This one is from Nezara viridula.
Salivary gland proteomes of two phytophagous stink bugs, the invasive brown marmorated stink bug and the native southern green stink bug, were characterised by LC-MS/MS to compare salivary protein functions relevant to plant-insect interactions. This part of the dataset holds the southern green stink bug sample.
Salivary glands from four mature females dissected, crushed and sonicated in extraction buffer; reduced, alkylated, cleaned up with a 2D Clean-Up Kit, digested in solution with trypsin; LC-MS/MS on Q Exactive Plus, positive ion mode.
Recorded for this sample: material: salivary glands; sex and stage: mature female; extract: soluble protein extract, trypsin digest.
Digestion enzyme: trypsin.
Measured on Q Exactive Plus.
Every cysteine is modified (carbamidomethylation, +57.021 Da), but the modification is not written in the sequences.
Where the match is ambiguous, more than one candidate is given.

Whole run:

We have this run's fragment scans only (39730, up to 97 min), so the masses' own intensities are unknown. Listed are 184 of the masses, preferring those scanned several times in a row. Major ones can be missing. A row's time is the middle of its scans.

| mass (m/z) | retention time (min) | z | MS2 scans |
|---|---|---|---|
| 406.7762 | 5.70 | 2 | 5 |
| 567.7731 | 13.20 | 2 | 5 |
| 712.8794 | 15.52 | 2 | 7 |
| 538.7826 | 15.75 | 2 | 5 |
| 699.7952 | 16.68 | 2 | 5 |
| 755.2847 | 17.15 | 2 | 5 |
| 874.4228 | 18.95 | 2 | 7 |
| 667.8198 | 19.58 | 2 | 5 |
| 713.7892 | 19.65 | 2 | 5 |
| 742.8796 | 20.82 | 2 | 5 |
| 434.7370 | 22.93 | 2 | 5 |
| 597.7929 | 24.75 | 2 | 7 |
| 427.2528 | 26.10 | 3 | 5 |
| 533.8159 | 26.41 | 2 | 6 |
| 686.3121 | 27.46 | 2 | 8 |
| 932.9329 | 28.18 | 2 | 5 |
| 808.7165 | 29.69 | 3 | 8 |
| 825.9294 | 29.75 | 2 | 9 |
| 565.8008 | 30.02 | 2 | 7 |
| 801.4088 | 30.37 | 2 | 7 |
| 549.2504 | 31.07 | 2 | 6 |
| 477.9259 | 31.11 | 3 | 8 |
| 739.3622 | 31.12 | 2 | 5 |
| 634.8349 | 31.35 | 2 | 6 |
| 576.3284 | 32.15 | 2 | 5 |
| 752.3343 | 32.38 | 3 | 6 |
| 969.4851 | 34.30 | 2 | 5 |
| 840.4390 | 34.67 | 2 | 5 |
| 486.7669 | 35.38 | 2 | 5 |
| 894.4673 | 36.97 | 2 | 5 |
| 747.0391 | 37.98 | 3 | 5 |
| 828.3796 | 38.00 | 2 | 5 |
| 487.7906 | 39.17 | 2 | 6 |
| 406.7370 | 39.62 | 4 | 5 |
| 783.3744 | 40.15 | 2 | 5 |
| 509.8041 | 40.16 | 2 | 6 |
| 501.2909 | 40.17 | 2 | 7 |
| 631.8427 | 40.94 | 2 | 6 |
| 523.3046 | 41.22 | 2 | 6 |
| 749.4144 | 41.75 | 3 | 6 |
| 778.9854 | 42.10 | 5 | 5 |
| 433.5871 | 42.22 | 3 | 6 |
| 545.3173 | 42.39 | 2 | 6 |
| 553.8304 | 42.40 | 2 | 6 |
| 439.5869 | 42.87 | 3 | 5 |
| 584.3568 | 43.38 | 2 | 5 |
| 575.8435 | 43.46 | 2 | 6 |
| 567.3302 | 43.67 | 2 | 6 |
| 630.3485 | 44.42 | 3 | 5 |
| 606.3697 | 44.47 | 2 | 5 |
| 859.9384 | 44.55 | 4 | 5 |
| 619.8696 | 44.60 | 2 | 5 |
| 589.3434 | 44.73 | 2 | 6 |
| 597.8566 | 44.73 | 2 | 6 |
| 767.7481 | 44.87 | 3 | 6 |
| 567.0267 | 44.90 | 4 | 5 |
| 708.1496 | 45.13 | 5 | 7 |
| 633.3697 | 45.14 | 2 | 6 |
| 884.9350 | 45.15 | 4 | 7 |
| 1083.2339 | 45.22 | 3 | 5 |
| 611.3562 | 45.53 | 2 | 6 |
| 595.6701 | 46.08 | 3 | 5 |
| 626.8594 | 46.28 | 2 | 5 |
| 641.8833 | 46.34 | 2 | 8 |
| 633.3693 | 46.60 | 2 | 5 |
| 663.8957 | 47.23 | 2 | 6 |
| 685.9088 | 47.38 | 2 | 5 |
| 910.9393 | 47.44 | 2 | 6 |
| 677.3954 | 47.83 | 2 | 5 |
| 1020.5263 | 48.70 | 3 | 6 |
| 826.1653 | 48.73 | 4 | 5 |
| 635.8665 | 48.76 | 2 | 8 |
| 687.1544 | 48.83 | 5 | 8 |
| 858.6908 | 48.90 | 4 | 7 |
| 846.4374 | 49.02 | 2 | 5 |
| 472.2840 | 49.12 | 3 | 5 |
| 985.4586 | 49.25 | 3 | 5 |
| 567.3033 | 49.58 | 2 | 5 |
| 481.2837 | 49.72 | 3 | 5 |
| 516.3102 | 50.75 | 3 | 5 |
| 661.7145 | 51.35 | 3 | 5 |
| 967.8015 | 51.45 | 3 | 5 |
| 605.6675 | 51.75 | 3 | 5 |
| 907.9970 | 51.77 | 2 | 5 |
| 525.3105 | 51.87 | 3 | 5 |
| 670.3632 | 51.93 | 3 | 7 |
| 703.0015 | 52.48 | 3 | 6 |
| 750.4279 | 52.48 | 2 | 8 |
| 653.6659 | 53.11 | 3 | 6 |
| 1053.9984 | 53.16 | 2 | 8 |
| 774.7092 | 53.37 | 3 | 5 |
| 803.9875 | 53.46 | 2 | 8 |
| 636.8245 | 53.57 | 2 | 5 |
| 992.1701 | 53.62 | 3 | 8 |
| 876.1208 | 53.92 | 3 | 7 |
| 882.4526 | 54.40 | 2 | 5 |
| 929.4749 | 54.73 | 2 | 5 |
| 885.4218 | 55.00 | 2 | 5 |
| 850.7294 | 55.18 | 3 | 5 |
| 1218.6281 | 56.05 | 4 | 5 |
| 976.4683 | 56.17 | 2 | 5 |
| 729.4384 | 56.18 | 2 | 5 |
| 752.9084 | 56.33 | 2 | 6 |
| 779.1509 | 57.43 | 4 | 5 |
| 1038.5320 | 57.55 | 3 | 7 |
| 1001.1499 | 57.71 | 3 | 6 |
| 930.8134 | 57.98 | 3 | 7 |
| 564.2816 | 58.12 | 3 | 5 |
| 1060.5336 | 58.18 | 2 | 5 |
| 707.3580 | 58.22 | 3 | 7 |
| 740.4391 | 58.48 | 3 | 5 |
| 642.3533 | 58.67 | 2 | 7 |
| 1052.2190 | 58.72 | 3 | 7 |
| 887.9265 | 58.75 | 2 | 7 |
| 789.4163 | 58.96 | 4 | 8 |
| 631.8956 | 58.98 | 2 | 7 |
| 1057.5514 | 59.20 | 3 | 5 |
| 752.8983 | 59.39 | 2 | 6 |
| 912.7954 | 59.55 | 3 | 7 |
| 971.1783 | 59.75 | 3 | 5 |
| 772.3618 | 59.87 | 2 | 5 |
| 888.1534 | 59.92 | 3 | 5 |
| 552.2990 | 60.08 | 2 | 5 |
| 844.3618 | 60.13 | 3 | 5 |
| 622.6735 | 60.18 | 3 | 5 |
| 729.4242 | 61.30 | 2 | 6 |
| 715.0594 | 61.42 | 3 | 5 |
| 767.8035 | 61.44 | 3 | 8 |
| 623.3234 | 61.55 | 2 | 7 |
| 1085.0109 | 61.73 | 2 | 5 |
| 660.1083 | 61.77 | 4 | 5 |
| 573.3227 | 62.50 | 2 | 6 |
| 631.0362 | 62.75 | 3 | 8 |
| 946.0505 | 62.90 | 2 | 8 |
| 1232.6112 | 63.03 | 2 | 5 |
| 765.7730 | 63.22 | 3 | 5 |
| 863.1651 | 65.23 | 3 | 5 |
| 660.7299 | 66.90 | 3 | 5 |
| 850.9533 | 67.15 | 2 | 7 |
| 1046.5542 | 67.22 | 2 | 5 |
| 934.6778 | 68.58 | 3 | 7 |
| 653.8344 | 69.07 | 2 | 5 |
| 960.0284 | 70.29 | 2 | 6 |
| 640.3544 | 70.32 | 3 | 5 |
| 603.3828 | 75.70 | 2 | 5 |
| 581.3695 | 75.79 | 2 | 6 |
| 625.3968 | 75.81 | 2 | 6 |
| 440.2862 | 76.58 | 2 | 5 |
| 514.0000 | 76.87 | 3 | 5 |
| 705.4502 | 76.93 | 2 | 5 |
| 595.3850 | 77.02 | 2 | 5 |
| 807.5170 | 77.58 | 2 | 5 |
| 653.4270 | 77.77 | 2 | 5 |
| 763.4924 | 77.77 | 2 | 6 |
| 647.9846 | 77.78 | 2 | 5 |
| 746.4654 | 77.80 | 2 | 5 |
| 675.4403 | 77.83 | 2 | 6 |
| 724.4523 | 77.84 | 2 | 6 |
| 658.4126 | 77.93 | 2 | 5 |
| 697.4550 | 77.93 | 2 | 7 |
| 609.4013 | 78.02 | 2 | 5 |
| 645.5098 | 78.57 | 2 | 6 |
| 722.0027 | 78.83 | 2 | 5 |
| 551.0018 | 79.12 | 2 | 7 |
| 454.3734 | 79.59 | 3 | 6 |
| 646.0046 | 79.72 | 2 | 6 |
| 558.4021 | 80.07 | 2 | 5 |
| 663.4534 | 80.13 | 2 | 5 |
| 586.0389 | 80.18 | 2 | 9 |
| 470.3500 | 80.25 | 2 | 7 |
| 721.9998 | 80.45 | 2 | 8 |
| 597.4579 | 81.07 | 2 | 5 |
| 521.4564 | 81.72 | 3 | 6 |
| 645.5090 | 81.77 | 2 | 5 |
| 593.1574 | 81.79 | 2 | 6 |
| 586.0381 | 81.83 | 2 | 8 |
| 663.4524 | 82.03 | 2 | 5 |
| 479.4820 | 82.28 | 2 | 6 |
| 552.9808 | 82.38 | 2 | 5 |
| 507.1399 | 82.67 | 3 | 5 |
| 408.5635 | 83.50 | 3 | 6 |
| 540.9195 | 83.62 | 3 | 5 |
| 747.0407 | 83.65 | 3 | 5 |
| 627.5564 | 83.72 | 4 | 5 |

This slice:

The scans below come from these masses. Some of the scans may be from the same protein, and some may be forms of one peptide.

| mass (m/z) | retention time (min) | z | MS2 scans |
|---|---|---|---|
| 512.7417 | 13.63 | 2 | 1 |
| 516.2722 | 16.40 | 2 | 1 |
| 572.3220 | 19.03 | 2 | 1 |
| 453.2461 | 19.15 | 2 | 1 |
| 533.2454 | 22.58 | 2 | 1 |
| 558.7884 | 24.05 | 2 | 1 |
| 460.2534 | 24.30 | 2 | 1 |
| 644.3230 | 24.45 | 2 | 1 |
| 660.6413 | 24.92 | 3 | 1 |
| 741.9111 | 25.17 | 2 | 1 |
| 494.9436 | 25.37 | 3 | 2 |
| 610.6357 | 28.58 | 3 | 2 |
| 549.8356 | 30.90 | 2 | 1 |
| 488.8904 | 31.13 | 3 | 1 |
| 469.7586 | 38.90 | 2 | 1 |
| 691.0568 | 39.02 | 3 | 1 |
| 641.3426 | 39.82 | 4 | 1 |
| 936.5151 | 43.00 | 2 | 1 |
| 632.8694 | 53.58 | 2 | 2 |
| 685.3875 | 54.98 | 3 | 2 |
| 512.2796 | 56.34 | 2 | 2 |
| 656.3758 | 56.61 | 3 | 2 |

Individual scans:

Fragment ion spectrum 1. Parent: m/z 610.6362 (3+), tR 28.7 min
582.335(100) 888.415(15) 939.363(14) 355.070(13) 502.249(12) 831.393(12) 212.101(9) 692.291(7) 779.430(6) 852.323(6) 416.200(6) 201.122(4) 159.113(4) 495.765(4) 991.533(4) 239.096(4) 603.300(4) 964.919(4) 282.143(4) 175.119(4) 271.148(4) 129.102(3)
ID: none found

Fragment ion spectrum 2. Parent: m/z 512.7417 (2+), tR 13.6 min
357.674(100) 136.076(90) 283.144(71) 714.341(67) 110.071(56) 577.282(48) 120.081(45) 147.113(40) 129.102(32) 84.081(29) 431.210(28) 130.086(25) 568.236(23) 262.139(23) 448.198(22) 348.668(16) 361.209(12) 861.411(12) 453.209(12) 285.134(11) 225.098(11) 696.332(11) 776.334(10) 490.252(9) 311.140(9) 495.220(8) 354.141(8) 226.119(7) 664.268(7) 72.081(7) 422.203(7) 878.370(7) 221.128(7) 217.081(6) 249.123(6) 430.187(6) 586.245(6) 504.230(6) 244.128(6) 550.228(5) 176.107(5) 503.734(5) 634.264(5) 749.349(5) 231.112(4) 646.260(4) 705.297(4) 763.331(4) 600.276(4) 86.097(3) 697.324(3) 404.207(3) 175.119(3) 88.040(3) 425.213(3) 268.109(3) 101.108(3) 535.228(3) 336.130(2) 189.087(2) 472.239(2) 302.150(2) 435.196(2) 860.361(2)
ID: YFHSEVDK
Match probability: 0.99
Source protein: Inosine-5'-monophosphate dehydrogenase (NEZAVI_LOCUS9695, A0A9P0HEF7)
Marked peaks: 72.081 = Imm-V, 84.081 = Imm-K-NH3, 88.040 = Imm-D, 101.108 = Imm-K, 110.071 = Imm-H, 120.081 = Imm-F, 129.102 = y1-H2O, 130.086 = y1-NH3, 136.076 = Imm-Y, 147.113 = y1, 189.087 = internal-SE-CO, 217.081 = internal-SE, 225.098 = internal-HS, 244.128 = y2-H2O, 262.139 = y2, 283.144 = a2, 285.134 = internal-FH, 311.140 = b2, 336.130 = internal-HSE-H2O, 348.668 = y6-H2O(2+), 354.141 = internal-HSE, 357.674 = y6(2+), 361.209 = y3, 422.203 = y7-H2O(2+), 430.187 = b3-H2O, 431.210 = y7(2+), 448.198 = b3, 453.209 = internal-HSEV, 472.239 = y4-H2O, 490.252 = y4, 503.734 = precursor-H2O(2+), 504.230 = precursor-NH3(2+), 535.228 = b4, 577.282 = y5, 646.260 = b5-H2O, 664.268 = b5, 696.332 = y6-H2O, 714.341 = y6, 860.361 = b7-H2O, 861.411 = y7, 878.370 = b7

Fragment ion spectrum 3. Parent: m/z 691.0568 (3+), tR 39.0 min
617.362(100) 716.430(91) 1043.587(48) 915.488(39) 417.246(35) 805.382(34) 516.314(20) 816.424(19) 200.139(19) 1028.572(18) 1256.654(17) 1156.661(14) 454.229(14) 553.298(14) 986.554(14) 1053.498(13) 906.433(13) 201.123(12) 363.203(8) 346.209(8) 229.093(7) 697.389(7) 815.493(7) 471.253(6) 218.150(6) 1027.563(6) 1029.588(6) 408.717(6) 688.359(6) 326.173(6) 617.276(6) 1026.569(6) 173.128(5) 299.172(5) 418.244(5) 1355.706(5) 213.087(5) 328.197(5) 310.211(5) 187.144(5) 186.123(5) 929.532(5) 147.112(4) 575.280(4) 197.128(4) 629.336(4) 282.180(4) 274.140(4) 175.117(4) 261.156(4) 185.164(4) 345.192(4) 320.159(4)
ID: AKYPDLQVIGGNVVTVAQAK
Match probability: 0.99
Source protein: Inosine-5'-monophosphate dehydrogenase (NEZAVI_LOCUS9695, A0A9P0HEF7)
Marked peaks: 147.112 = y1, 200.139 = b2, 201.123 = y2-NH3, 213.087 = internal-PD, 218.150 = y2, 229.093 = internal-GGN, 299.172 = internal-VAQ, 326.173 = internal-PDL, 328.197 = y3-H2O, 345.192 = b3-H2O, 346.209 = y3, 363.203 = b3, 408.717 = b7(2+), 417.246 = y4, 454.229 = internal-PDLQ, 516.314 = y5, 553.298 = internal-PDLQV, 575.280 = b5, 617.362 = y6, 688.359 = b6, 716.430 = y7, 815.493 = y8, 816.424 = b7, 915.488 = b8, 929.532 = y9, 986.554 = y10, 1026.569 = y11-NH3, 1028.572 = b9, 1043.587 = y11, 1156.661 = y12, 1256.654 = b12, 1355.706 = b13

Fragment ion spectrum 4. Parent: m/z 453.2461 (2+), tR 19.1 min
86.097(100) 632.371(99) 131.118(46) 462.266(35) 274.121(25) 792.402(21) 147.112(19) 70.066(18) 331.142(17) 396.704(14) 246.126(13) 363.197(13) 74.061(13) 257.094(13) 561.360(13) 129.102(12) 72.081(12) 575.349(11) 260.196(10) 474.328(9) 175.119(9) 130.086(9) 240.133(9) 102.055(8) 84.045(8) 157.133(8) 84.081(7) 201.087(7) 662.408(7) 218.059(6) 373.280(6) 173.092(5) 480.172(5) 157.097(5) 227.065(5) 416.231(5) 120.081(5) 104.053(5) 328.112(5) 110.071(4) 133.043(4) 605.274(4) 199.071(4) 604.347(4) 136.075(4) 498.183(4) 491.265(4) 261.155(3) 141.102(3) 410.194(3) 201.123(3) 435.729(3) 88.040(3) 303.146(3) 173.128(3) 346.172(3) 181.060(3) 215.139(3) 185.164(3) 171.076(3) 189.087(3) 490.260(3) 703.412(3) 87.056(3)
ID: LCGIVTSR
Match probability: 0.99
Source protein: Inosine-5'-monophosphate dehydrogenase (NEZAVI_LOCUS9695, A0A9P0HEF7)
Marked peaks: 72.081 = Imm-V, 74.061 = Imm-T, 86.097 = Imm-L/I, 133.043 = Imm-C(cam), 171.076 = internal-TS-H2O, 173.128 = internal-VT-CO, 175.119 = y1, 189.087 = internal-TS, 201.123 = internal-VT, 218.059 = internal-CG, 246.126 = a2, 274.121 = b2, 303.146 = a3, 331.142 = b3, 346.172 = y3-NH3, 363.197 = y3, 396.704 = y7(2+), 462.266 = y4, 575.349 = y5, 632.371 = y6, 792.402 = y7

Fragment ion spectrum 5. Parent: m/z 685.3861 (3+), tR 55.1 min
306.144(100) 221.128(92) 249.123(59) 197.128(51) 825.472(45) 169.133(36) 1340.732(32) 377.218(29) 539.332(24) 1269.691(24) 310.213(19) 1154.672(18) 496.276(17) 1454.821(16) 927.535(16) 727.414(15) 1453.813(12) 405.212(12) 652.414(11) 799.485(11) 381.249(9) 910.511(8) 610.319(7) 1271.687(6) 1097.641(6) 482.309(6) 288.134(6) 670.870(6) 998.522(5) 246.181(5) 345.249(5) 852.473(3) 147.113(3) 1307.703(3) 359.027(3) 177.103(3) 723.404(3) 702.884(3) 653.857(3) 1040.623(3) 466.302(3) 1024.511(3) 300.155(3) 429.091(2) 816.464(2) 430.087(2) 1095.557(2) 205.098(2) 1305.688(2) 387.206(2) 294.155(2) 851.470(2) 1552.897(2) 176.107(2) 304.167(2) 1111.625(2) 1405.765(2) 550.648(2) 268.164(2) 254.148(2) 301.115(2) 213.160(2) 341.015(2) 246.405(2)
ID: TFGVPVIADGGIQFIGHVVK
Match probability: 0.99
Source protein: Inosine-5'-monophosphate dehydrogenase (NEZAVI_LOCUS9695, A0A9P0HEF7)
Marked peaks: 147.113 = y1, 169.133 = internal-VP-CO, 177.103 = internal-FG-CO, 197.128 = internal-VP, 205.098 = internal-FG, 213.160 = internal-VI, 221.128 = a2, 246.181 = y2, 249.123 = b2, 254.148 = internal-GVP, 288.134 = b3-H2O, 294.155 = internal-GHV, 300.155 = internal-IAD, 301.115 = internal-ADGG, 304.167 = internal-FGV, 306.144 = b3, 310.213 = internal-PVI, 345.249 = y3, 377.218 = a4, 381.249 = internal-PVIA, 387.206 = b4-H2O, 405.212 = b4, 482.309 = y4, 496.276 = internal-PVIAD, 539.332 = y5, 652.414 = y6, 670.870 = y13(2+), 727.414 = y14(2+), 799.485 = y7, 816.464 = y16-H2O(2+), 825.472 = y16(2+), 910.511 = y8-NH3, 927.535 = y8, 1040.623 = y9, 1097.641 = y10, 1154.672 = y11, 1269.691 = y12, 1340.732 = y13, 1453.813 = y14, 1454.821 = y14 iso1, 1552.897 = y15

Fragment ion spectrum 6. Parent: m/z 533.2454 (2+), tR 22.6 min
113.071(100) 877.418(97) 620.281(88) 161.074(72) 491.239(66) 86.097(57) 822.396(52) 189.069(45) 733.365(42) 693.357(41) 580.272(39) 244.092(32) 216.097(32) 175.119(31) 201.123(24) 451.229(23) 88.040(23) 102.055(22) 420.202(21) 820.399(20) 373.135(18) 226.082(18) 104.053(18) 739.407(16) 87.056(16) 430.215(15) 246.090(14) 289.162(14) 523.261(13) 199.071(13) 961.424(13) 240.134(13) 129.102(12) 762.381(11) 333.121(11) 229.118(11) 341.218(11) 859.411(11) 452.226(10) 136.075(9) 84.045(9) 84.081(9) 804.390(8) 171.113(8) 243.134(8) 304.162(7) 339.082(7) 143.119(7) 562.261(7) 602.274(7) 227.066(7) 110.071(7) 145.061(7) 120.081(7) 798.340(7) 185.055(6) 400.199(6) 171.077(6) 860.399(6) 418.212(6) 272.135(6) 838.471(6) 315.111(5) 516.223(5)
ID: GMGSLEAMNR
Match probability: 0.99
Source protein: Inosine-5'-monophosphate dehydrogenase (NEZAVI_LOCUS9695, A0A9P0HEF7)
Marked peaks: 84.045 = Imm-E-H2O, 86.097 = Imm-L/I, 87.056 = Imm-N, 102.055 = Imm-E, 104.053 = Imm-M, 145.061 = internal-GS, 161.074 = a2, 175.119 = y1, 189.069 = b2, 201.123 = internal-SL, 243.134 = internal-LE, 246.090 = b3, 272.135 = y2-NH3, 289.162 = y2, 315.111 = b4-H2O, 333.121 = b4, 420.202 = y3, 491.239 = y4, 602.274 = y5-H2O, 620.281 = y5, 733.365 = y6, 820.399 = y7, 859.411 = y8-H2O, 860.399 = y8-NH3, 877.418 = y8

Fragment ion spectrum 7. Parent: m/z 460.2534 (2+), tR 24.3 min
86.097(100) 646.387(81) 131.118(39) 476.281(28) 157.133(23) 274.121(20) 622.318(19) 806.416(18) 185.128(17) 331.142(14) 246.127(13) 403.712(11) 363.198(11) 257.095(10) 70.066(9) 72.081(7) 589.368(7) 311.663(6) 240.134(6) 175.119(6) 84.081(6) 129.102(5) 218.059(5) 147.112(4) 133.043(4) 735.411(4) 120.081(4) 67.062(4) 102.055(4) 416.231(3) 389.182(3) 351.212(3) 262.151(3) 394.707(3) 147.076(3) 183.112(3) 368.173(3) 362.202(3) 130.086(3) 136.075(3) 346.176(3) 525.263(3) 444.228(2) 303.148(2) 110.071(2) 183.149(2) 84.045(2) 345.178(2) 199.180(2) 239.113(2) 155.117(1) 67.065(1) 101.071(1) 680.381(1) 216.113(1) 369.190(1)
ID: LCGILTSR
Match probability: 0.99
Source protein: a variant or close relative of Inosine-5'-monophosphate dehydrogenase (NEZAVI_LOCUS9695, A0A9P0HEF7)
Marked peaks: 86.097 = Imm-L/I, 133.043 = Imm-C(cam), 175.119 = y1, 218.059 = internal-CG, 246.127 = a2, 262.151 = y2, 274.121 = b2, 303.148 = a3, 331.142 = b3, 363.198 = y3, 394.707 = y7-H2O(2+), 403.712 = y7(2+), 416.231 = a4, 444.228 = b4, 476.281 = y4, 589.368 = y5, 646.387 = y6, 806.416 = y7

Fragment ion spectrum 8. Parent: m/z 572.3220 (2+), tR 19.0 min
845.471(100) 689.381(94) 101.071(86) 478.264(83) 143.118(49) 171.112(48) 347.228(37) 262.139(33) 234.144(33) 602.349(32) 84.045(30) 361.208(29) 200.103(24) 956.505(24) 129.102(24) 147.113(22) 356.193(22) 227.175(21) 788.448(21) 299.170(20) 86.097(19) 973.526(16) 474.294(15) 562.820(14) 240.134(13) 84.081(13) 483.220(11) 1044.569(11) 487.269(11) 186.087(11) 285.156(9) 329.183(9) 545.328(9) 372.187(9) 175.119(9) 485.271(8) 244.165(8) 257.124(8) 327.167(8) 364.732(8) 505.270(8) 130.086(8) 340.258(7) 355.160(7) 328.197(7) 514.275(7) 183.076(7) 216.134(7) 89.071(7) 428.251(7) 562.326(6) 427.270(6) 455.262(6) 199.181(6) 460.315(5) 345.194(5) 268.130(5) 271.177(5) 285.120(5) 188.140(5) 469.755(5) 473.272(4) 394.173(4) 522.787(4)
ID: VAQGVSGAIVDK
Match probability: 0.99
Source protein: a variant or close relative of Inosine-5'-monophosphate dehydrogenase (NEZAVI_LOCUS9695, A0A9P0HEF7)
Marked peaks: 84.045 = Imm-Q-NH3, 84.081 = Imm-K-NH3, 86.097 = Imm-L/I, 101.071 = Imm-Q, 129.102 = y1-H2O, 130.086 = y1-NH3, 143.118 = a2, 147.113 = y1, 171.112 = b2, 186.087 = internal-QG, 200.103 = internal-AQ, 257.124 = internal-AQG, 262.139 = y2, 271.177 = a3, 285.156 = internal-QGV, 299.170 = b3, 328.197 = a4, 329.183 = internal-SGAI, 345.194 = y7(2+), 356.193 = b4, 361.208 = y3, 372.187 = internal-QGVS, 455.262 = b5, 474.294 = y4, 478.264 = y10-H2O(2+), 487.269 = y10(2+), 514.275 = y11-NH3(2+), 522.787 = y11(2+), 545.328 = y5, 602.349 = y6, 689.381 = y7, 788.448 = y8, 845.471 = y9, 956.505 = y10-NH3, 973.526 = y10, 1044.569 = y11

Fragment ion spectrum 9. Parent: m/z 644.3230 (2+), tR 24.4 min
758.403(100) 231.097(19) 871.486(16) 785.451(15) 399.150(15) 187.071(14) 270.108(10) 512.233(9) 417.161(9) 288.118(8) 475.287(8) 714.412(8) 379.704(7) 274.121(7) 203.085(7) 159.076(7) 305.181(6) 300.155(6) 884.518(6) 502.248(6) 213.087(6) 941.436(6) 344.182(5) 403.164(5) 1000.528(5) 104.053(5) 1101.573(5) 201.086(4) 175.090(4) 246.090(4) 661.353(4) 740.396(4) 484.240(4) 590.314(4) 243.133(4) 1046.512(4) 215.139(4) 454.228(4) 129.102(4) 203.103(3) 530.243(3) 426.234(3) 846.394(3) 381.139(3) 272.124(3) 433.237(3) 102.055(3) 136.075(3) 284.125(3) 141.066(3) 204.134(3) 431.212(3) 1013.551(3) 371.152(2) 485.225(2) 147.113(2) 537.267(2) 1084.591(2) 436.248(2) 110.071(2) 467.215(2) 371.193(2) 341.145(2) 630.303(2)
ID: GETELPADGLTGK
Match probability: 0.99
Source protein: Inosine-5'-monophosphate dehydrogenase (NEZAVI_LOCUS9695, A0A9P0HEF7)
Marked peaks: 102.055 = Imm-E, 129.102 = y1-H2O, 147.113 = y1, 159.076 = a2, 187.071 = b2, 203.103 = internal-ET-CO, 204.134 = y2, 213.087 = internal-ET-H2O, 215.139 = internal-LT, 231.097 = internal-ET, 243.133 = internal-EL, 270.108 = b3-H2O, 284.125 = internal-PAD, 288.118 = b3, 305.181 = y3, 341.145 = internal-PADG, 344.182 = internal-TEL, 371.193 = y8-NH3(2+), 379.704 = y8(2+), 399.150 = b4-H2O, 417.161 = b4, 436.248 = y9(2+), 454.228 = internal-PADGL, 475.287 = y5, 502.248 = a5, 512.233 = b5-H2O, 530.243 = b5, 590.314 = y6, 661.353 = y7, 740.396 = y8-H2O, 758.403 = y8, 871.486 = y9, 1000.528 = y10, 1101.573 = y11

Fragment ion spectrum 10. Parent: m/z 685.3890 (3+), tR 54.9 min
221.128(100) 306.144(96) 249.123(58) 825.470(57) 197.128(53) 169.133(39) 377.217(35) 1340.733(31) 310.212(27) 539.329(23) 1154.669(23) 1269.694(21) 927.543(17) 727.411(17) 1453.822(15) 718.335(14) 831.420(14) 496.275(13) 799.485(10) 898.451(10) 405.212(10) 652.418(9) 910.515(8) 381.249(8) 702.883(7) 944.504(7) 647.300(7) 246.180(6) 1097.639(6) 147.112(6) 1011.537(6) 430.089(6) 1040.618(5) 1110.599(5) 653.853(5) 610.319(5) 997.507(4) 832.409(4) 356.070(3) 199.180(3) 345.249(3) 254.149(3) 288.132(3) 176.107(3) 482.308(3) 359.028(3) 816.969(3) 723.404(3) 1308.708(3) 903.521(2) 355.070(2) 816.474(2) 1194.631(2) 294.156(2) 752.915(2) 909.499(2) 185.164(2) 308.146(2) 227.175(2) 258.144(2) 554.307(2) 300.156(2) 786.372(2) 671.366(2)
Same precursor as scan 5 and at about the same time. Recurring here: that scan's y9, y10, y11, y12, y13, y14, y14(2+) and y16(2+).
ID: TFGVPVIADGGIQFIGHVVK
Match probability: 0.99
Source protein: Inosine-5'-monophosphate dehydrogenase (NEZAVI_LOCUS9695, A0A9P0HEF7)
Marked peaks: 147.112 = y1, 169.133 = internal-VP-CO, 197.128 = internal-VP, 221.128 = a2, 246.180 = y2, 249.123 = b2, 254.149 = internal-GVP, 288.132 = b3-H2O, 294.156 = internal-GHV, 300.156 = internal-IAD, 306.144 = b3, 310.212 = internal-PVI, 345.249 = y3, 377.217 = a4, 381.249 = internal-PVIA, 405.212 = b4, 482.308 = y4, 496.275 = internal-PVIAD, 539.329 = y5, 652.418 = y6, 727.411 = y14(2+), 799.485 = y7, 816.474 = y16-H2O(2+), 816.969 = y16-H2O(2+) iso1, 825.470 = y16(2+), 903.521 = y18(2+), 910.515 = y8-NH3, 927.543 = y8, 1040.618 = y9, 1097.639 = y10, 1154.669 = y11, 1269.694 = y12, 1340.733 = y13, 1453.822 = y14
Another precursor seems to contribute: LLADQEDLLVLIADQEQK, 3+, precursor 685.37. Ions: 227.175 = b2, 647.300 = y5, 718.335 = y6, 831.420 = y7, 898.451 = b8, 944.504 = y8, 1011.537 = b9, 1110.599 = b10

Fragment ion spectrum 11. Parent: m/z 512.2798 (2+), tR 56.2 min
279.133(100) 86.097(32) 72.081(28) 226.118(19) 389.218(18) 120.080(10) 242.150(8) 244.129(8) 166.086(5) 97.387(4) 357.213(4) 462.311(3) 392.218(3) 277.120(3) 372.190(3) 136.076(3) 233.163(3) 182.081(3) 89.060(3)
ID: GSVLQFLPY
Match probability: 0.99
Source protein: Inosine-5'-monophosphate dehydrogenase (NEZAVI_LOCUS9695, A0A9P0HEF7)
Marked peaks: 72.081 = Imm-V, 86.097 = Imm-L/I, 120.080 = Imm-F, 136.076 = Imm-Y, 182.081 = y1, 226.118 = b3-H2O, 242.150 = internal-LQ, 244.129 = b3, 279.133 = y2, 357.213 = b4, 389.218 = internal-LQF, 392.218 = y3

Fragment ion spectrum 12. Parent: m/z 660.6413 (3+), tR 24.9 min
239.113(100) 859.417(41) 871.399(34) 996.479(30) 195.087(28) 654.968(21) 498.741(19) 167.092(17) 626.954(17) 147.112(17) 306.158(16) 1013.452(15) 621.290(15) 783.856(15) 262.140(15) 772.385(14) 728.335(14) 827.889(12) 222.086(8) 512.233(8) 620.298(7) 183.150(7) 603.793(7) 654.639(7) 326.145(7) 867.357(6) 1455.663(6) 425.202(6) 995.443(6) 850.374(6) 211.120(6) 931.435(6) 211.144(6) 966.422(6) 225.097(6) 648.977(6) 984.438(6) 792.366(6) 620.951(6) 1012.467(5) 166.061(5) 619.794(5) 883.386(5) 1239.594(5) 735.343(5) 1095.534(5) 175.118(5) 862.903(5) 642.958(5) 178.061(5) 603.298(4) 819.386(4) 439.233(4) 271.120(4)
ID: THSAQSEGSVHSLFSYDK
Match probability: 0.99
Source protein: a variant or close relative of Inosine-5'-monophosphate dehydrogenase (NEZAVI_LOCUS9695, A0A9P0HEF7)
Marked peaks: 147.112 = y1, 211.120 = a2, 225.097 = internal-HS, 239.113 = b2, 262.140 = y2, 326.145 = b3, 425.202 = y3, 498.741 = y8(2+), 512.233 = y4, 620.298 = y11(2+), 626.954 = y17(3+), 654.639 = precursor-H2O(3+), 654.968 = precursor-NH3(3+), 728.335 = y13(2+), 772.385 = y6, 783.856 = y14-NH3(2+), 792.366 = y14(2+), 819.386 = y15-NH3(2+), 827.889 = y15(2+), 859.417 = y7, 862.903 = y16-NH3(2+), 867.357 = b9-H2O, 871.399 = y16(2+), 966.422 = b10-H2O, 984.438 = b10, 996.479 = y8, 1095.534 = y9, 1239.594 = y11, 1455.663 = y13

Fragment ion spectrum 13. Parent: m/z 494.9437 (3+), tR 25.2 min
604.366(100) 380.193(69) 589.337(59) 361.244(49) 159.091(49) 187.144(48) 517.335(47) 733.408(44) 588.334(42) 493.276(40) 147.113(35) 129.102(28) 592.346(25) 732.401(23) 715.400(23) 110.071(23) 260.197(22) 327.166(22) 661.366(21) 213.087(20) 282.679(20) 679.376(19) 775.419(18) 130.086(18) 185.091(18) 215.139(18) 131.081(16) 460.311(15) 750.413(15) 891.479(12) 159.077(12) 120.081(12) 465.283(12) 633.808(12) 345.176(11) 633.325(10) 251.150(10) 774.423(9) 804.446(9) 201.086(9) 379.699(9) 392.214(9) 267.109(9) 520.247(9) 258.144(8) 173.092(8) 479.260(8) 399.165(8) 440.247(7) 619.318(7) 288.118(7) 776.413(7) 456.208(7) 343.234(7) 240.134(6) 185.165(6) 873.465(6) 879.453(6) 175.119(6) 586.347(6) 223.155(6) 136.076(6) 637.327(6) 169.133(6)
ID: LEHIVSAESGVTLK
Match probability: 0.99
Source protein: Inosine-5'-monophosphate dehydrogenase (NEZAVI_LOCUS9695, A0A9P0HEF7)
Marked peaks: 110.071 = Imm-H, 129.102 = y1-H2O, 130.086 = y1-NH3, 131.081 = internal-SA-CO, 147.113 = y1, 159.077 = internal-SA, 173.092 = internal-AE-CO, 201.086 = internal-AE, 215.139 = a2, 223.155 = internal-HI-CO, 240.134 = internal-VSA-H2O, 251.150 = internal-HI, 258.144 = internal-VSA, 260.197 = y2, 267.109 = internal-EH, 288.118 = internal-SAE, 343.234 = y3-H2O, 345.176 = internal-SGVT, 361.244 = y3, 380.193 = b3, 460.311 = y4, 465.283 = a4, 479.260 = internal-EHIV, 493.276 = b4, 517.335 = y5, 592.346 = b5, 604.366 = y6, 661.366 = b6-H2O, 679.376 = b6, 715.400 = y7-H2O, 732.401 = b7-H2O, 733.408 = y7, 750.413 = b7, 804.446 = y8, 873.465 = y9-H2O, 879.453 = b8, 891.479 = y9

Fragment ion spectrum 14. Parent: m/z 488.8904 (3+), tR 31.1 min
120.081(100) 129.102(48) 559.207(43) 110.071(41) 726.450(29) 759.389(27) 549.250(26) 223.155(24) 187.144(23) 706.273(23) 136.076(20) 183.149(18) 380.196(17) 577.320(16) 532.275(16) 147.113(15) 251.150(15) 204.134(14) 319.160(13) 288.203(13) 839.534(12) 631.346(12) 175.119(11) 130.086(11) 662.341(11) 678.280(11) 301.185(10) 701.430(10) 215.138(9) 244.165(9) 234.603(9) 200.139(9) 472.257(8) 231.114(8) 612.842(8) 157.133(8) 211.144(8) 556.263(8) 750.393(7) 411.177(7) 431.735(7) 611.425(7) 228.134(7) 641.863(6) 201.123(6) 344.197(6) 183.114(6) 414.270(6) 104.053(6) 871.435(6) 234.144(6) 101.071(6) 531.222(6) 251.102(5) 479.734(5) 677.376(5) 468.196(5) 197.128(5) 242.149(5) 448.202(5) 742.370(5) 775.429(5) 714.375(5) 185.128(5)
ID: HGFCGFPITEN(+0.98)GK
Match probability: 0.99
Source protein: Inosine-5'-monophosphate dehydrogenase (NEZAVI_LOCUS9695, A0A9P0HEF7)
Marked peaks: 110.071 = Imm-H, 120.081 = Imm-F, 129.102 = y1-H2O, 130.086 = y1-NH3, 147.113 = y1, 183.149 = internal-PI-CO, 187.144 = internal-IT-CO, 197.128 = internal-IT-H2O, 204.134 = y2, 211.144 = internal-PI, 215.138 = internal-IT, 319.160 = y3, 380.196 = y7(2+), 448.202 = y4, 549.250 = y5, 556.263 = internal-PITEN(+0.98), 559.207 = b5, 662.341 = y6, 678.280 = a6, 706.273 = b6, 759.389 = y7

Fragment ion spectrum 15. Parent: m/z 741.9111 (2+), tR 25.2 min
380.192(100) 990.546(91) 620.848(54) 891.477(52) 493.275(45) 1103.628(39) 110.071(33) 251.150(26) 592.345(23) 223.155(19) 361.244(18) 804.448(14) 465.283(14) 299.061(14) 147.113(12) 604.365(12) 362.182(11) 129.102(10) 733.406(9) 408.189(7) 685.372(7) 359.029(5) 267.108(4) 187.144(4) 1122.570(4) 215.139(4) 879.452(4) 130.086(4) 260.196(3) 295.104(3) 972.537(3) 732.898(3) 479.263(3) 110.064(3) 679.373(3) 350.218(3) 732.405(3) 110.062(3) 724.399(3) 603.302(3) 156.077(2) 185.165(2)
Same neutral mass as scan 13, in a different charge state and at about the same time. Shared peaks include scan 13's b8, y1, y2, y3, y6, y7, y8 and y9.
ID: LEHIVSAESGVTLK
Match probability: 0.99
Source protein: Inosine-5'-monophosphate dehydrogenase (NEZAVI_LOCUS9695, A0A9P0HEF7)
Marked peaks: 110.071 = Imm-H, 129.102 = y1-H2O, 130.086 = y1-NH3, 147.113 = y1, 215.139 = a2, 223.155 = internal-HI-CO, 251.150 = internal-HI, 260.196 = y2, 267.108 = internal-EH, 350.218 = internal-HIV, 361.244 = y3, 362.182 = b3-H2O, 380.192 = b3, 465.283 = a4, 479.263 = internal-EHIV, 493.275 = b4, 592.345 = b5, 604.365 = y6, 620.848 = y12(2+), 679.373 = b6, 685.372 = y13(2+), 732.405 = b7-H2O, 732.898 = precursor-H2O(2+), 733.406 = y7, 804.448 = y8, 879.452 = b8, 891.477 = y9, 972.537 = y10-H2O, 990.546 = y10, 1103.628 = y11, 1122.570 = b11

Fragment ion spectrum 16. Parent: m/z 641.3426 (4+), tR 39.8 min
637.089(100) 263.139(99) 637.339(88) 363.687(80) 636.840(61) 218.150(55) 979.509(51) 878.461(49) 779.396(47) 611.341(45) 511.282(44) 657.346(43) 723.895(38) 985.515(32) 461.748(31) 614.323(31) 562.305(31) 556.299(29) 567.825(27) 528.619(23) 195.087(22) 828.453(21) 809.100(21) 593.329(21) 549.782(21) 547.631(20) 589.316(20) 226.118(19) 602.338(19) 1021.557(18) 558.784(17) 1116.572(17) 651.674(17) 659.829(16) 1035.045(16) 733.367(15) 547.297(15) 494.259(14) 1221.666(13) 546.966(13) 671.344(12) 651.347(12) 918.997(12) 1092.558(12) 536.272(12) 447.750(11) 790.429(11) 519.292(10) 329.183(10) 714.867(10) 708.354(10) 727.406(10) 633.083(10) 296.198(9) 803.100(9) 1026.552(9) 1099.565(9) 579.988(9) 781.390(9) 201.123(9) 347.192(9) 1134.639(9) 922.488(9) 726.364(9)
ID: HGFIRDPVVLSPQHTVADVFEAK
Match probability: 0.99
Source protein: Inosine-5'-monophosphate dehydrogenase (NEZAVI_LOCUS9695, A0A9P0HEF7)
Marked peaks: 195.087 = b2, 201.123 = y2-NH3, 218.150 = y2, 226.118 = internal-PQ, 296.198 = internal-PVV, 329.183 = y3-H2O, 347.192 = y3, 363.687 = b6(2+), 461.748 = b8(2+), 494.259 = y4, 511.282 = b9(2+), 528.619 = b14(3+), 547.631 = y15(3+), 549.782 = y10-H2O(2+), 558.784 = y10(2+), 562.305 = b15(3+), 567.825 = b10(2+), 593.329 = y5, 602.338 = b11-H2O(2+), 611.341 = b5, 636.840 = precursor-H2O(4+), 637.089 = precursor-NH3(4+), 637.339 = precursor-NH3(4+) iso1, 651.347 = y18(3+), 657.346 = b18(3+), 671.344 = y12(2+), 708.354 = y6, 723.895 = b13(2+), 726.364 = b6, 779.396 = y7, 809.100 = y22(3+), 878.461 = y8, 918.997 = y17(2+), 922.488 = b8, 979.509 = y9, 985.515 = b18(2+), 1021.557 = b9, 1035.045 = b19(2+), 1116.572 = y10, 1134.639 = b10, 1221.666 = b11

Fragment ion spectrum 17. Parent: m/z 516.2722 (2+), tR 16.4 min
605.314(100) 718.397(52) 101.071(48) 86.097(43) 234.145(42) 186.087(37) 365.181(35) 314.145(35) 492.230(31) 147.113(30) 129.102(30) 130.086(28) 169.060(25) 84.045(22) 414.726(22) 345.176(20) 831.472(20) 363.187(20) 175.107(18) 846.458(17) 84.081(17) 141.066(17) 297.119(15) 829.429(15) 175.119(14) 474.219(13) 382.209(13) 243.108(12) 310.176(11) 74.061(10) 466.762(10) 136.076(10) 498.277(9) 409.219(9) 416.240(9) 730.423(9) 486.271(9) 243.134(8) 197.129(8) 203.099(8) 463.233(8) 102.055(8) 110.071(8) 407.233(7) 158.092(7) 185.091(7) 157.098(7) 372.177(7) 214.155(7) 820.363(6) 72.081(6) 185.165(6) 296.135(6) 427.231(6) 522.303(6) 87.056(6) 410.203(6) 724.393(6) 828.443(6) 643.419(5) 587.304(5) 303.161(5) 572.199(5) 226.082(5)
ID: ANQILEESK
Match probability: 0.99
Source protein: Inosine-5'-monophosphate dehydrogenase (NEZAVI_LOCUS9695, A0A9P0HEF7)
Marked peaks: 84.045 = Imm-E-H2O, 84.081 = Imm-K-NH3, 86.097 = Imm-L/I, 87.056 = Imm-N, 101.071 = Imm-Q, 102.055 = Imm-E, 129.102 = y1-H2O, 130.086 = y1-NH3, 147.113 = y1, 158.092 = a2, 169.060 = b2-NH3, 186.087 = b2, 234.145 = y2, 243.108 = internal-NQ, 243.134 = internal-LE, 296.135 = b3-H2O, 297.119 = b3-NH3, 303.161 = y5(2+), 314.145 = b3, 345.176 = y3-H2O, 363.187 = y3, 372.177 = internal-LEE, 409.219 = b4-H2O, 410.203 = b4-NH3, 414.726 = y7-H2O(2+), 427.231 = b4, 474.219 = y4-H2O, 492.230 = y4, 522.303 = b5-H2O, 587.304 = y5-H2O, 605.314 = y5, 718.397 = y6, 828.443 = y7-H2O, 829.429 = y7-NH3, 846.458 = y7

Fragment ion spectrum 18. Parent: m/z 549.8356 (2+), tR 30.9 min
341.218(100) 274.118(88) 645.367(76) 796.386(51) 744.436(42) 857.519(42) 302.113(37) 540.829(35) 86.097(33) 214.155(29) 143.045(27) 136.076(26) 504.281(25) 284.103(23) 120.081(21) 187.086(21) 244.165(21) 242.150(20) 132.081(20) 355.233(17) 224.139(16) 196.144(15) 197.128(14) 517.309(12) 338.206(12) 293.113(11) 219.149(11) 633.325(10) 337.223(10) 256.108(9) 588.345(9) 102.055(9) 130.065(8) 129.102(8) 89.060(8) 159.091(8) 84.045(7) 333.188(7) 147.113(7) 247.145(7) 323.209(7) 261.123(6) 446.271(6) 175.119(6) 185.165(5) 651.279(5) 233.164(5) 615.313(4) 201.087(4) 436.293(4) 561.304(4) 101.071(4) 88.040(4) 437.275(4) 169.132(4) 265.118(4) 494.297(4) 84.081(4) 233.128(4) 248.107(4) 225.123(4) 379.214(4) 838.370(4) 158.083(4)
ID: QLLVGAAIGTR
Match probability: 0.99
Source protein: Inosine-5'-monophosphate dehydrogenase (NEZAVI_LOCUS9695, A0A9P0HEF7)
Marked peaks: 84.045 = Imm-Q-NH3, 86.097 = Imm-L/I, 101.071 = a1, 175.119 = y1, 214.155 = a2, 224.139 = b2-H2O, 225.123 = b2-NH3, 242.150 = b2, 333.188 = y3, 337.223 = b3-H2O, 338.206 = b3-NH3, 355.233 = b3, 436.293 = b4-H2O, 437.275 = b4-NH3, 446.271 = y4, 494.297 = b5-NH3, 517.309 = y5, 540.829 = precursor-H2O(2+), 588.345 = y6, 645.367 = y7, 744.436 = y8, 857.519 = y9
Another precursor seems to contribute: DWYEYPPK, 2+, precursor 549.25. Ions: 147.113 = y1, 244.165 = y2, 302.113 = b2, 341.218 = y3, 504.281 = y4, 633.325 = y5, 796.386 = y6

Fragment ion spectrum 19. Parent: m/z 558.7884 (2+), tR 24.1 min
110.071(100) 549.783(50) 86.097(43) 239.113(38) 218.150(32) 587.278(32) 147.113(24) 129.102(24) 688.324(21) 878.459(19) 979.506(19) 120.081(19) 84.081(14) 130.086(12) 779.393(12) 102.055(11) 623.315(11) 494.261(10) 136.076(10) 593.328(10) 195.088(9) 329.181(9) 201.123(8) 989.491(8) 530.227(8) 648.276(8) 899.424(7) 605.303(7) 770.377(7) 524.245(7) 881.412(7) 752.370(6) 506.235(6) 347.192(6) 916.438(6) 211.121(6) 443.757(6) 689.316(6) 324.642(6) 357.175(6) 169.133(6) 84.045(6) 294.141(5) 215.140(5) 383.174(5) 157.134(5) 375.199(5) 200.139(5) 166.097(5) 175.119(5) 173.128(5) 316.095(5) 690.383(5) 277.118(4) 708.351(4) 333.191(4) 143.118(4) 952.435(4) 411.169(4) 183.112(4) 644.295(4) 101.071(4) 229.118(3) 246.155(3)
Compared with scan 16, this peptide measures about 1445.78 Da lighter. Shared peaks include scan 16's y2, y3, y4, y5, y6, y7, y8 and y9.
ID: HTVADVFEAK
Match probability: 0.99
Source protein: Inosine-5'-monophosphate dehydrogenase (NEZAVI_LOCUS9695, A0A9P0HEF7)
Marked peaks: 84.045 = Imm-E-H2O, 84.081 = Imm-K-NH3, 102.055 = Imm-E, 110.071 = Imm-H, 120.081 = Imm-F, 129.102 = y1-H2O, 130.086 = y1-NH3, 147.113 = y1, 200.139 = y2-H2O, 201.123 = y2-NH3, 211.121 = a2, 218.150 = y2, 239.113 = b2, 277.118 = internal-FE, 329.181 = y3-H2O, 347.192 = y3, 494.261 = y4, 506.235 = b5-H2O, 524.245 = b5, 549.783 = precursor-H2O(2+), 593.328 = y5, 605.303 = b6-H2O, 623.315 = b6, 708.351 = y6, 752.370 = b7-H2O, 770.377 = b7, 779.393 = y7, 878.459 = y8, 881.412 = b8-H2O, 899.424 = b8, 979.506 = y9

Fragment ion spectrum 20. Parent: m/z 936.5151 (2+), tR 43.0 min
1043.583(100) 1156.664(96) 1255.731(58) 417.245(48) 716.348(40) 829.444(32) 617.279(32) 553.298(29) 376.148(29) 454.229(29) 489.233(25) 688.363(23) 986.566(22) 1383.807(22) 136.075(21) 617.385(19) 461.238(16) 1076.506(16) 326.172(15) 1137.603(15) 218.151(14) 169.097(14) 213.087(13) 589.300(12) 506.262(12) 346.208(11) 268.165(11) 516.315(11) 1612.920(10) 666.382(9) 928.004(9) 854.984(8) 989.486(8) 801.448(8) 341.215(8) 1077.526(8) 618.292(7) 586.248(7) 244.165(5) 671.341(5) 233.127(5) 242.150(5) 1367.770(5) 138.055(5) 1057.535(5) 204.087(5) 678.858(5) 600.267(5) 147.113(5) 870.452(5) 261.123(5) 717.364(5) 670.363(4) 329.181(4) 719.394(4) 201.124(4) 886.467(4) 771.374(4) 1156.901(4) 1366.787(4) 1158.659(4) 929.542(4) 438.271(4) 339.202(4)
Against scan 3, the neutral mass is about 199.13 Da lighter. The peaks in common include that scan's y2, y3, y4, y5, y9, y10, y11 and y12. Moved by the same mass: that scan's b5 to 376.148 (b3 here), b6 to 489.233 (b4 here), b9 to 829.444 (b7 here), b12 to 1057.535 (b10 here).
ID: YPDLQVIGGNVVTVAQAK
Match probability: 0.99
Source protein: Inosine-5'-monophosphate dehydrogenase (NEZAVI_LOCUS9695, A0A9P0HEF7)
Marked peaks: 136.075 = Imm-Y, 147.113 = y1, 201.124 = y2-NH3, 213.087 = internal-PD, 218.151 = y2, 233.127 = a2, 242.150 = internal-LQ, 261.123 = b2, 326.172 = internal-PDL, 329.181 = y3-NH3, 341.215 = internal-LQV, 346.208 = y3, 376.148 = b3, 417.245 = y4, 454.229 = internal-PDLQ, 461.238 = a4, 489.233 = b4, 516.315 = y5, 553.298 = internal-PDLQV, 600.267 = b5-NH3, 666.382 = internal-PDLQVI, 801.448 = a7, 829.444 = b7, 854.984 = y17(2+), 886.467 = b8, 928.004 = precursor-NH3(2+), 929.542 = y9, 986.566 = y10, 1043.583 = y11, 1057.535 = b10, 1156.664 = y12, 1255.731 = y13, 1366.787 = y14-NH3, 1383.807 = y14

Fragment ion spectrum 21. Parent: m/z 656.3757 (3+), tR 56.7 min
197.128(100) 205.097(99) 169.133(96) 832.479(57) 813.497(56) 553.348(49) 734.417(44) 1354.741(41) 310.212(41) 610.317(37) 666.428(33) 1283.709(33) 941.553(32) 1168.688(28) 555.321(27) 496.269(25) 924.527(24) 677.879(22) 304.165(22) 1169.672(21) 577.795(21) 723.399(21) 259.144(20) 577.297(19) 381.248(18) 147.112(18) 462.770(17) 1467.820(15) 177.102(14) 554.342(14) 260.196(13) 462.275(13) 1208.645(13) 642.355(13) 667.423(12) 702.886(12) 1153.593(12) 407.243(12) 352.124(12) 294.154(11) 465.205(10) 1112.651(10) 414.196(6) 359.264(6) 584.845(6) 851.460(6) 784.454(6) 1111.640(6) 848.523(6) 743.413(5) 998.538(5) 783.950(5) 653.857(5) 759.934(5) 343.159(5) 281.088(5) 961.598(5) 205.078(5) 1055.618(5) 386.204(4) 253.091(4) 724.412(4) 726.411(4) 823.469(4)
ID: FGVPVIADGGIQFIGHVIK
Match probability: 0.99
Source protein: a variant or close relative of Inosine-5'-monophosphate dehydrogenase (NEZAVI_LOCUS9695, A0A9P0HEF7)
Marked peaks: 147.112 = y1, 169.133 = internal-VP-CO, 177.102 = a2, 197.128 = internal-VP, 205.097 = b2, 260.196 = y2, 294.154 = internal-GHV, 304.165 = b3, 310.212 = internal-PVI, 343.159 = internal-DGGI, 359.264 = y3, 381.248 = internal-PVIA, 462.770 = y8-NH3(2+), 553.348 = y5, 555.321 = y16(3+), 584.845 = y11(2+), 642.355 = y12(2+), 666.428 = y6, 677.879 = y13(2+), 734.417 = y14(2+), 783.950 = y15(2+), 784.454 = y15(2+) iso1, 813.497 = y7, 823.469 = y16-H2O(2+), 832.479 = y16(2+), 924.527 = y8-NH3, 941.553 = y8, 1168.688 = y11, 1283.709 = y12, 1354.741 = y13, 1467.820 = y14

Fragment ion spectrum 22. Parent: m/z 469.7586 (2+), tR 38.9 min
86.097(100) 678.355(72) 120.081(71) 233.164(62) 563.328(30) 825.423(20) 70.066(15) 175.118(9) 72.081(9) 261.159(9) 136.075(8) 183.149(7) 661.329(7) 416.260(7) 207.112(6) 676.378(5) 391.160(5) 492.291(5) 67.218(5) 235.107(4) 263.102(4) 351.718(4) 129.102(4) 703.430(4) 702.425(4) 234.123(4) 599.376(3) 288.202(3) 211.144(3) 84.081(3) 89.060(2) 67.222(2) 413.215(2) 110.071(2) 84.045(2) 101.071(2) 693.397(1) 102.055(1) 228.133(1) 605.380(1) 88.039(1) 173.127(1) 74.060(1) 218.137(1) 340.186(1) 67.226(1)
ID: unassigned

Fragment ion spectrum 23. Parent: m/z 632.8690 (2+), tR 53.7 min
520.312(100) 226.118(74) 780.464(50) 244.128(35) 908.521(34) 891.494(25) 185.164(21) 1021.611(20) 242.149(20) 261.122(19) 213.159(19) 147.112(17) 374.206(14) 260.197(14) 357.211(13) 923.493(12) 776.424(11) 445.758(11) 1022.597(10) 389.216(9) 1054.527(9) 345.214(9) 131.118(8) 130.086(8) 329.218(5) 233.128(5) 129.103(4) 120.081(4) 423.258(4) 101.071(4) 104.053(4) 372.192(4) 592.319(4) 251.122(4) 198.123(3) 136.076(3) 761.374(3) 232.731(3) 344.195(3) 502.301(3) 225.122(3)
Compared with scan 11, the neutral mass is about 241.18 Da heavier. The peaks in common include scan 11's b3 and b4. Shifted by that mass: that scan's y1 to 423.258 (y3 here), y2 to 520.312 (y4 here).
ID: GSVLQFLPYIK
Match probability: 0.99
Source protein: Inosine-5'-monophosphate dehydrogenase (NEZAVI_LOCUS9695, A0A9P0HEF7)
Marked peaks: 101.071 = Imm-Q, 120.081 = Imm-F, 129.103 = y1-H2O, 130.086 = y1-NH3, 136.076 = Imm-Y, 147.112 = y1, 185.164 = internal-VL-CO, 213.159 = internal-VL, 226.118 = b3-H2O, 233.128 = internal-PY-CO, 242.149 = internal-LQ, 244.128 = b3, 260.197 = y2, 261.122 = internal-PY, 329.218 = a4, 357.211 = b4, 374.206 = internal-LPY, 389.216 = internal-LQF, 423.258 = y3, 502.301 = y4-H2O, 520.312 = y4, 780.464 = y6, 891.494 = y7-NH3, 908.521 = y7, 1021.611 = y8

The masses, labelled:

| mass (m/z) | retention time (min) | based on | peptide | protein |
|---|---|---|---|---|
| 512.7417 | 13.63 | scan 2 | YFHSEVDK | Inosine-5'-monophosphate dehydrogenase (A0A9P0HEF7) |
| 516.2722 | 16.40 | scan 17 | ANQILEESK | Inosine-5'-monophosphate dehydrogenase (A0A9P0HEF7) |
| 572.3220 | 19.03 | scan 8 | VAQGVSGAIVDK | a variant or close relative of Inosine-5'-monophosphate dehydrogenase (A0A9P0HEF7) |
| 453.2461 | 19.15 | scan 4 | LCGIVTSR | Inosine-5'-monophosphate dehydrogenase (A0A9P0HEF7) |
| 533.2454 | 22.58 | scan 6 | GMGSLEAMNR | Inosine-5'-monophosphate dehydrogenase (A0A9P0HEF7) |
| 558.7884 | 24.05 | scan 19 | HTVADVFEAK | Inosine-5'-monophosphate dehydrogenase (A0A9P0HEF7) |
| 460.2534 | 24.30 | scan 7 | LCGILTSR | a variant or close relative of Inosine-5'-monophosphate dehydrogenase (A0A9P0HEF7) |
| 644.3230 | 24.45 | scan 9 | GETELPADGLTGK | Inosine-5'-monophosphate dehydrogenase (A0A9P0HEF7) |
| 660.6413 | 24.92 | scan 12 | THSAQSEGSVHSLFSYDK | a variant or close relative of Inosine-5'-monophosphate dehydrogenase (A0A9P0HEF7) |
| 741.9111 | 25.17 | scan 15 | LEHIVSAESGVTLK | Inosine-5'-monophosphate dehydrogenase (A0A9P0HEF7) |
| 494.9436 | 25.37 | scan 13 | LEHIVSAESGVTLK | Inosine-5'-monophosphate dehydrogenase (A0A9P0HEF7) |
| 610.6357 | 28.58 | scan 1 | unknown | - |
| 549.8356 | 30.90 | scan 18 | QLLVGAAIGTR | Inosine-5'-monophosphate dehydrogenase (A0A9P0HEF7) |
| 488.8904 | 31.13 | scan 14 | HGFCGFPITEN(+0.98)GK | Inosine-5'-monophosphate dehydrogenase (A0A9P0HEF7) |
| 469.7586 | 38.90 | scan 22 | unknown | - |
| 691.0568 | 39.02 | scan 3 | AKYPDLQVIGGNVVTVAQAK | Inosine-5'-monophosphate dehydrogenase (A0A9P0HEF7) |
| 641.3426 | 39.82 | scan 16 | HGFIRDPVVLSPQHTVADVFEAK | Inosine-5'-monophosphate dehydrogenase (A0A9P0HEF7) |
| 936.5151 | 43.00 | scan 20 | YPDLQVIGGNVVTVAQAK | Inosine-5'-monophosphate dehydrogenase (A0A9P0HEF7) |
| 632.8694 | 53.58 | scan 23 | GSVLQFLPYIK | Inosine-5'-monophosphate dehydrogenase (A0A9P0HEF7) |
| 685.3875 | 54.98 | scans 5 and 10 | TFGVPVIADGGIQFIGHVVK | Inosine-5'-monophosphate dehydrogenase (A0A9P0HEF7) |
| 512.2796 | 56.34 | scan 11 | GSVLQFLPY | Inosine-5'-monophosphate dehydrogenase (A0A9P0HEF7) |
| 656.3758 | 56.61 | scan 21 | FGVPVIADGGIQFIGHVIK | a variant or close relative of Inosine-5'-monophosphate dehydrogenase (A0A9P0HEF7) |

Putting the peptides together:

- Scans 2, 3, 4, 5, 6, 7, 8, 9, 10, 11, 12, 13, 14, 15, 16, 17, 18, 19, 20, 21 and 23: 19 peptides of Inosine-5'-monophosphate dehydrogenase (NEZAVI_LOCUS9695, A0A9P0HEF7) or of its close relatives.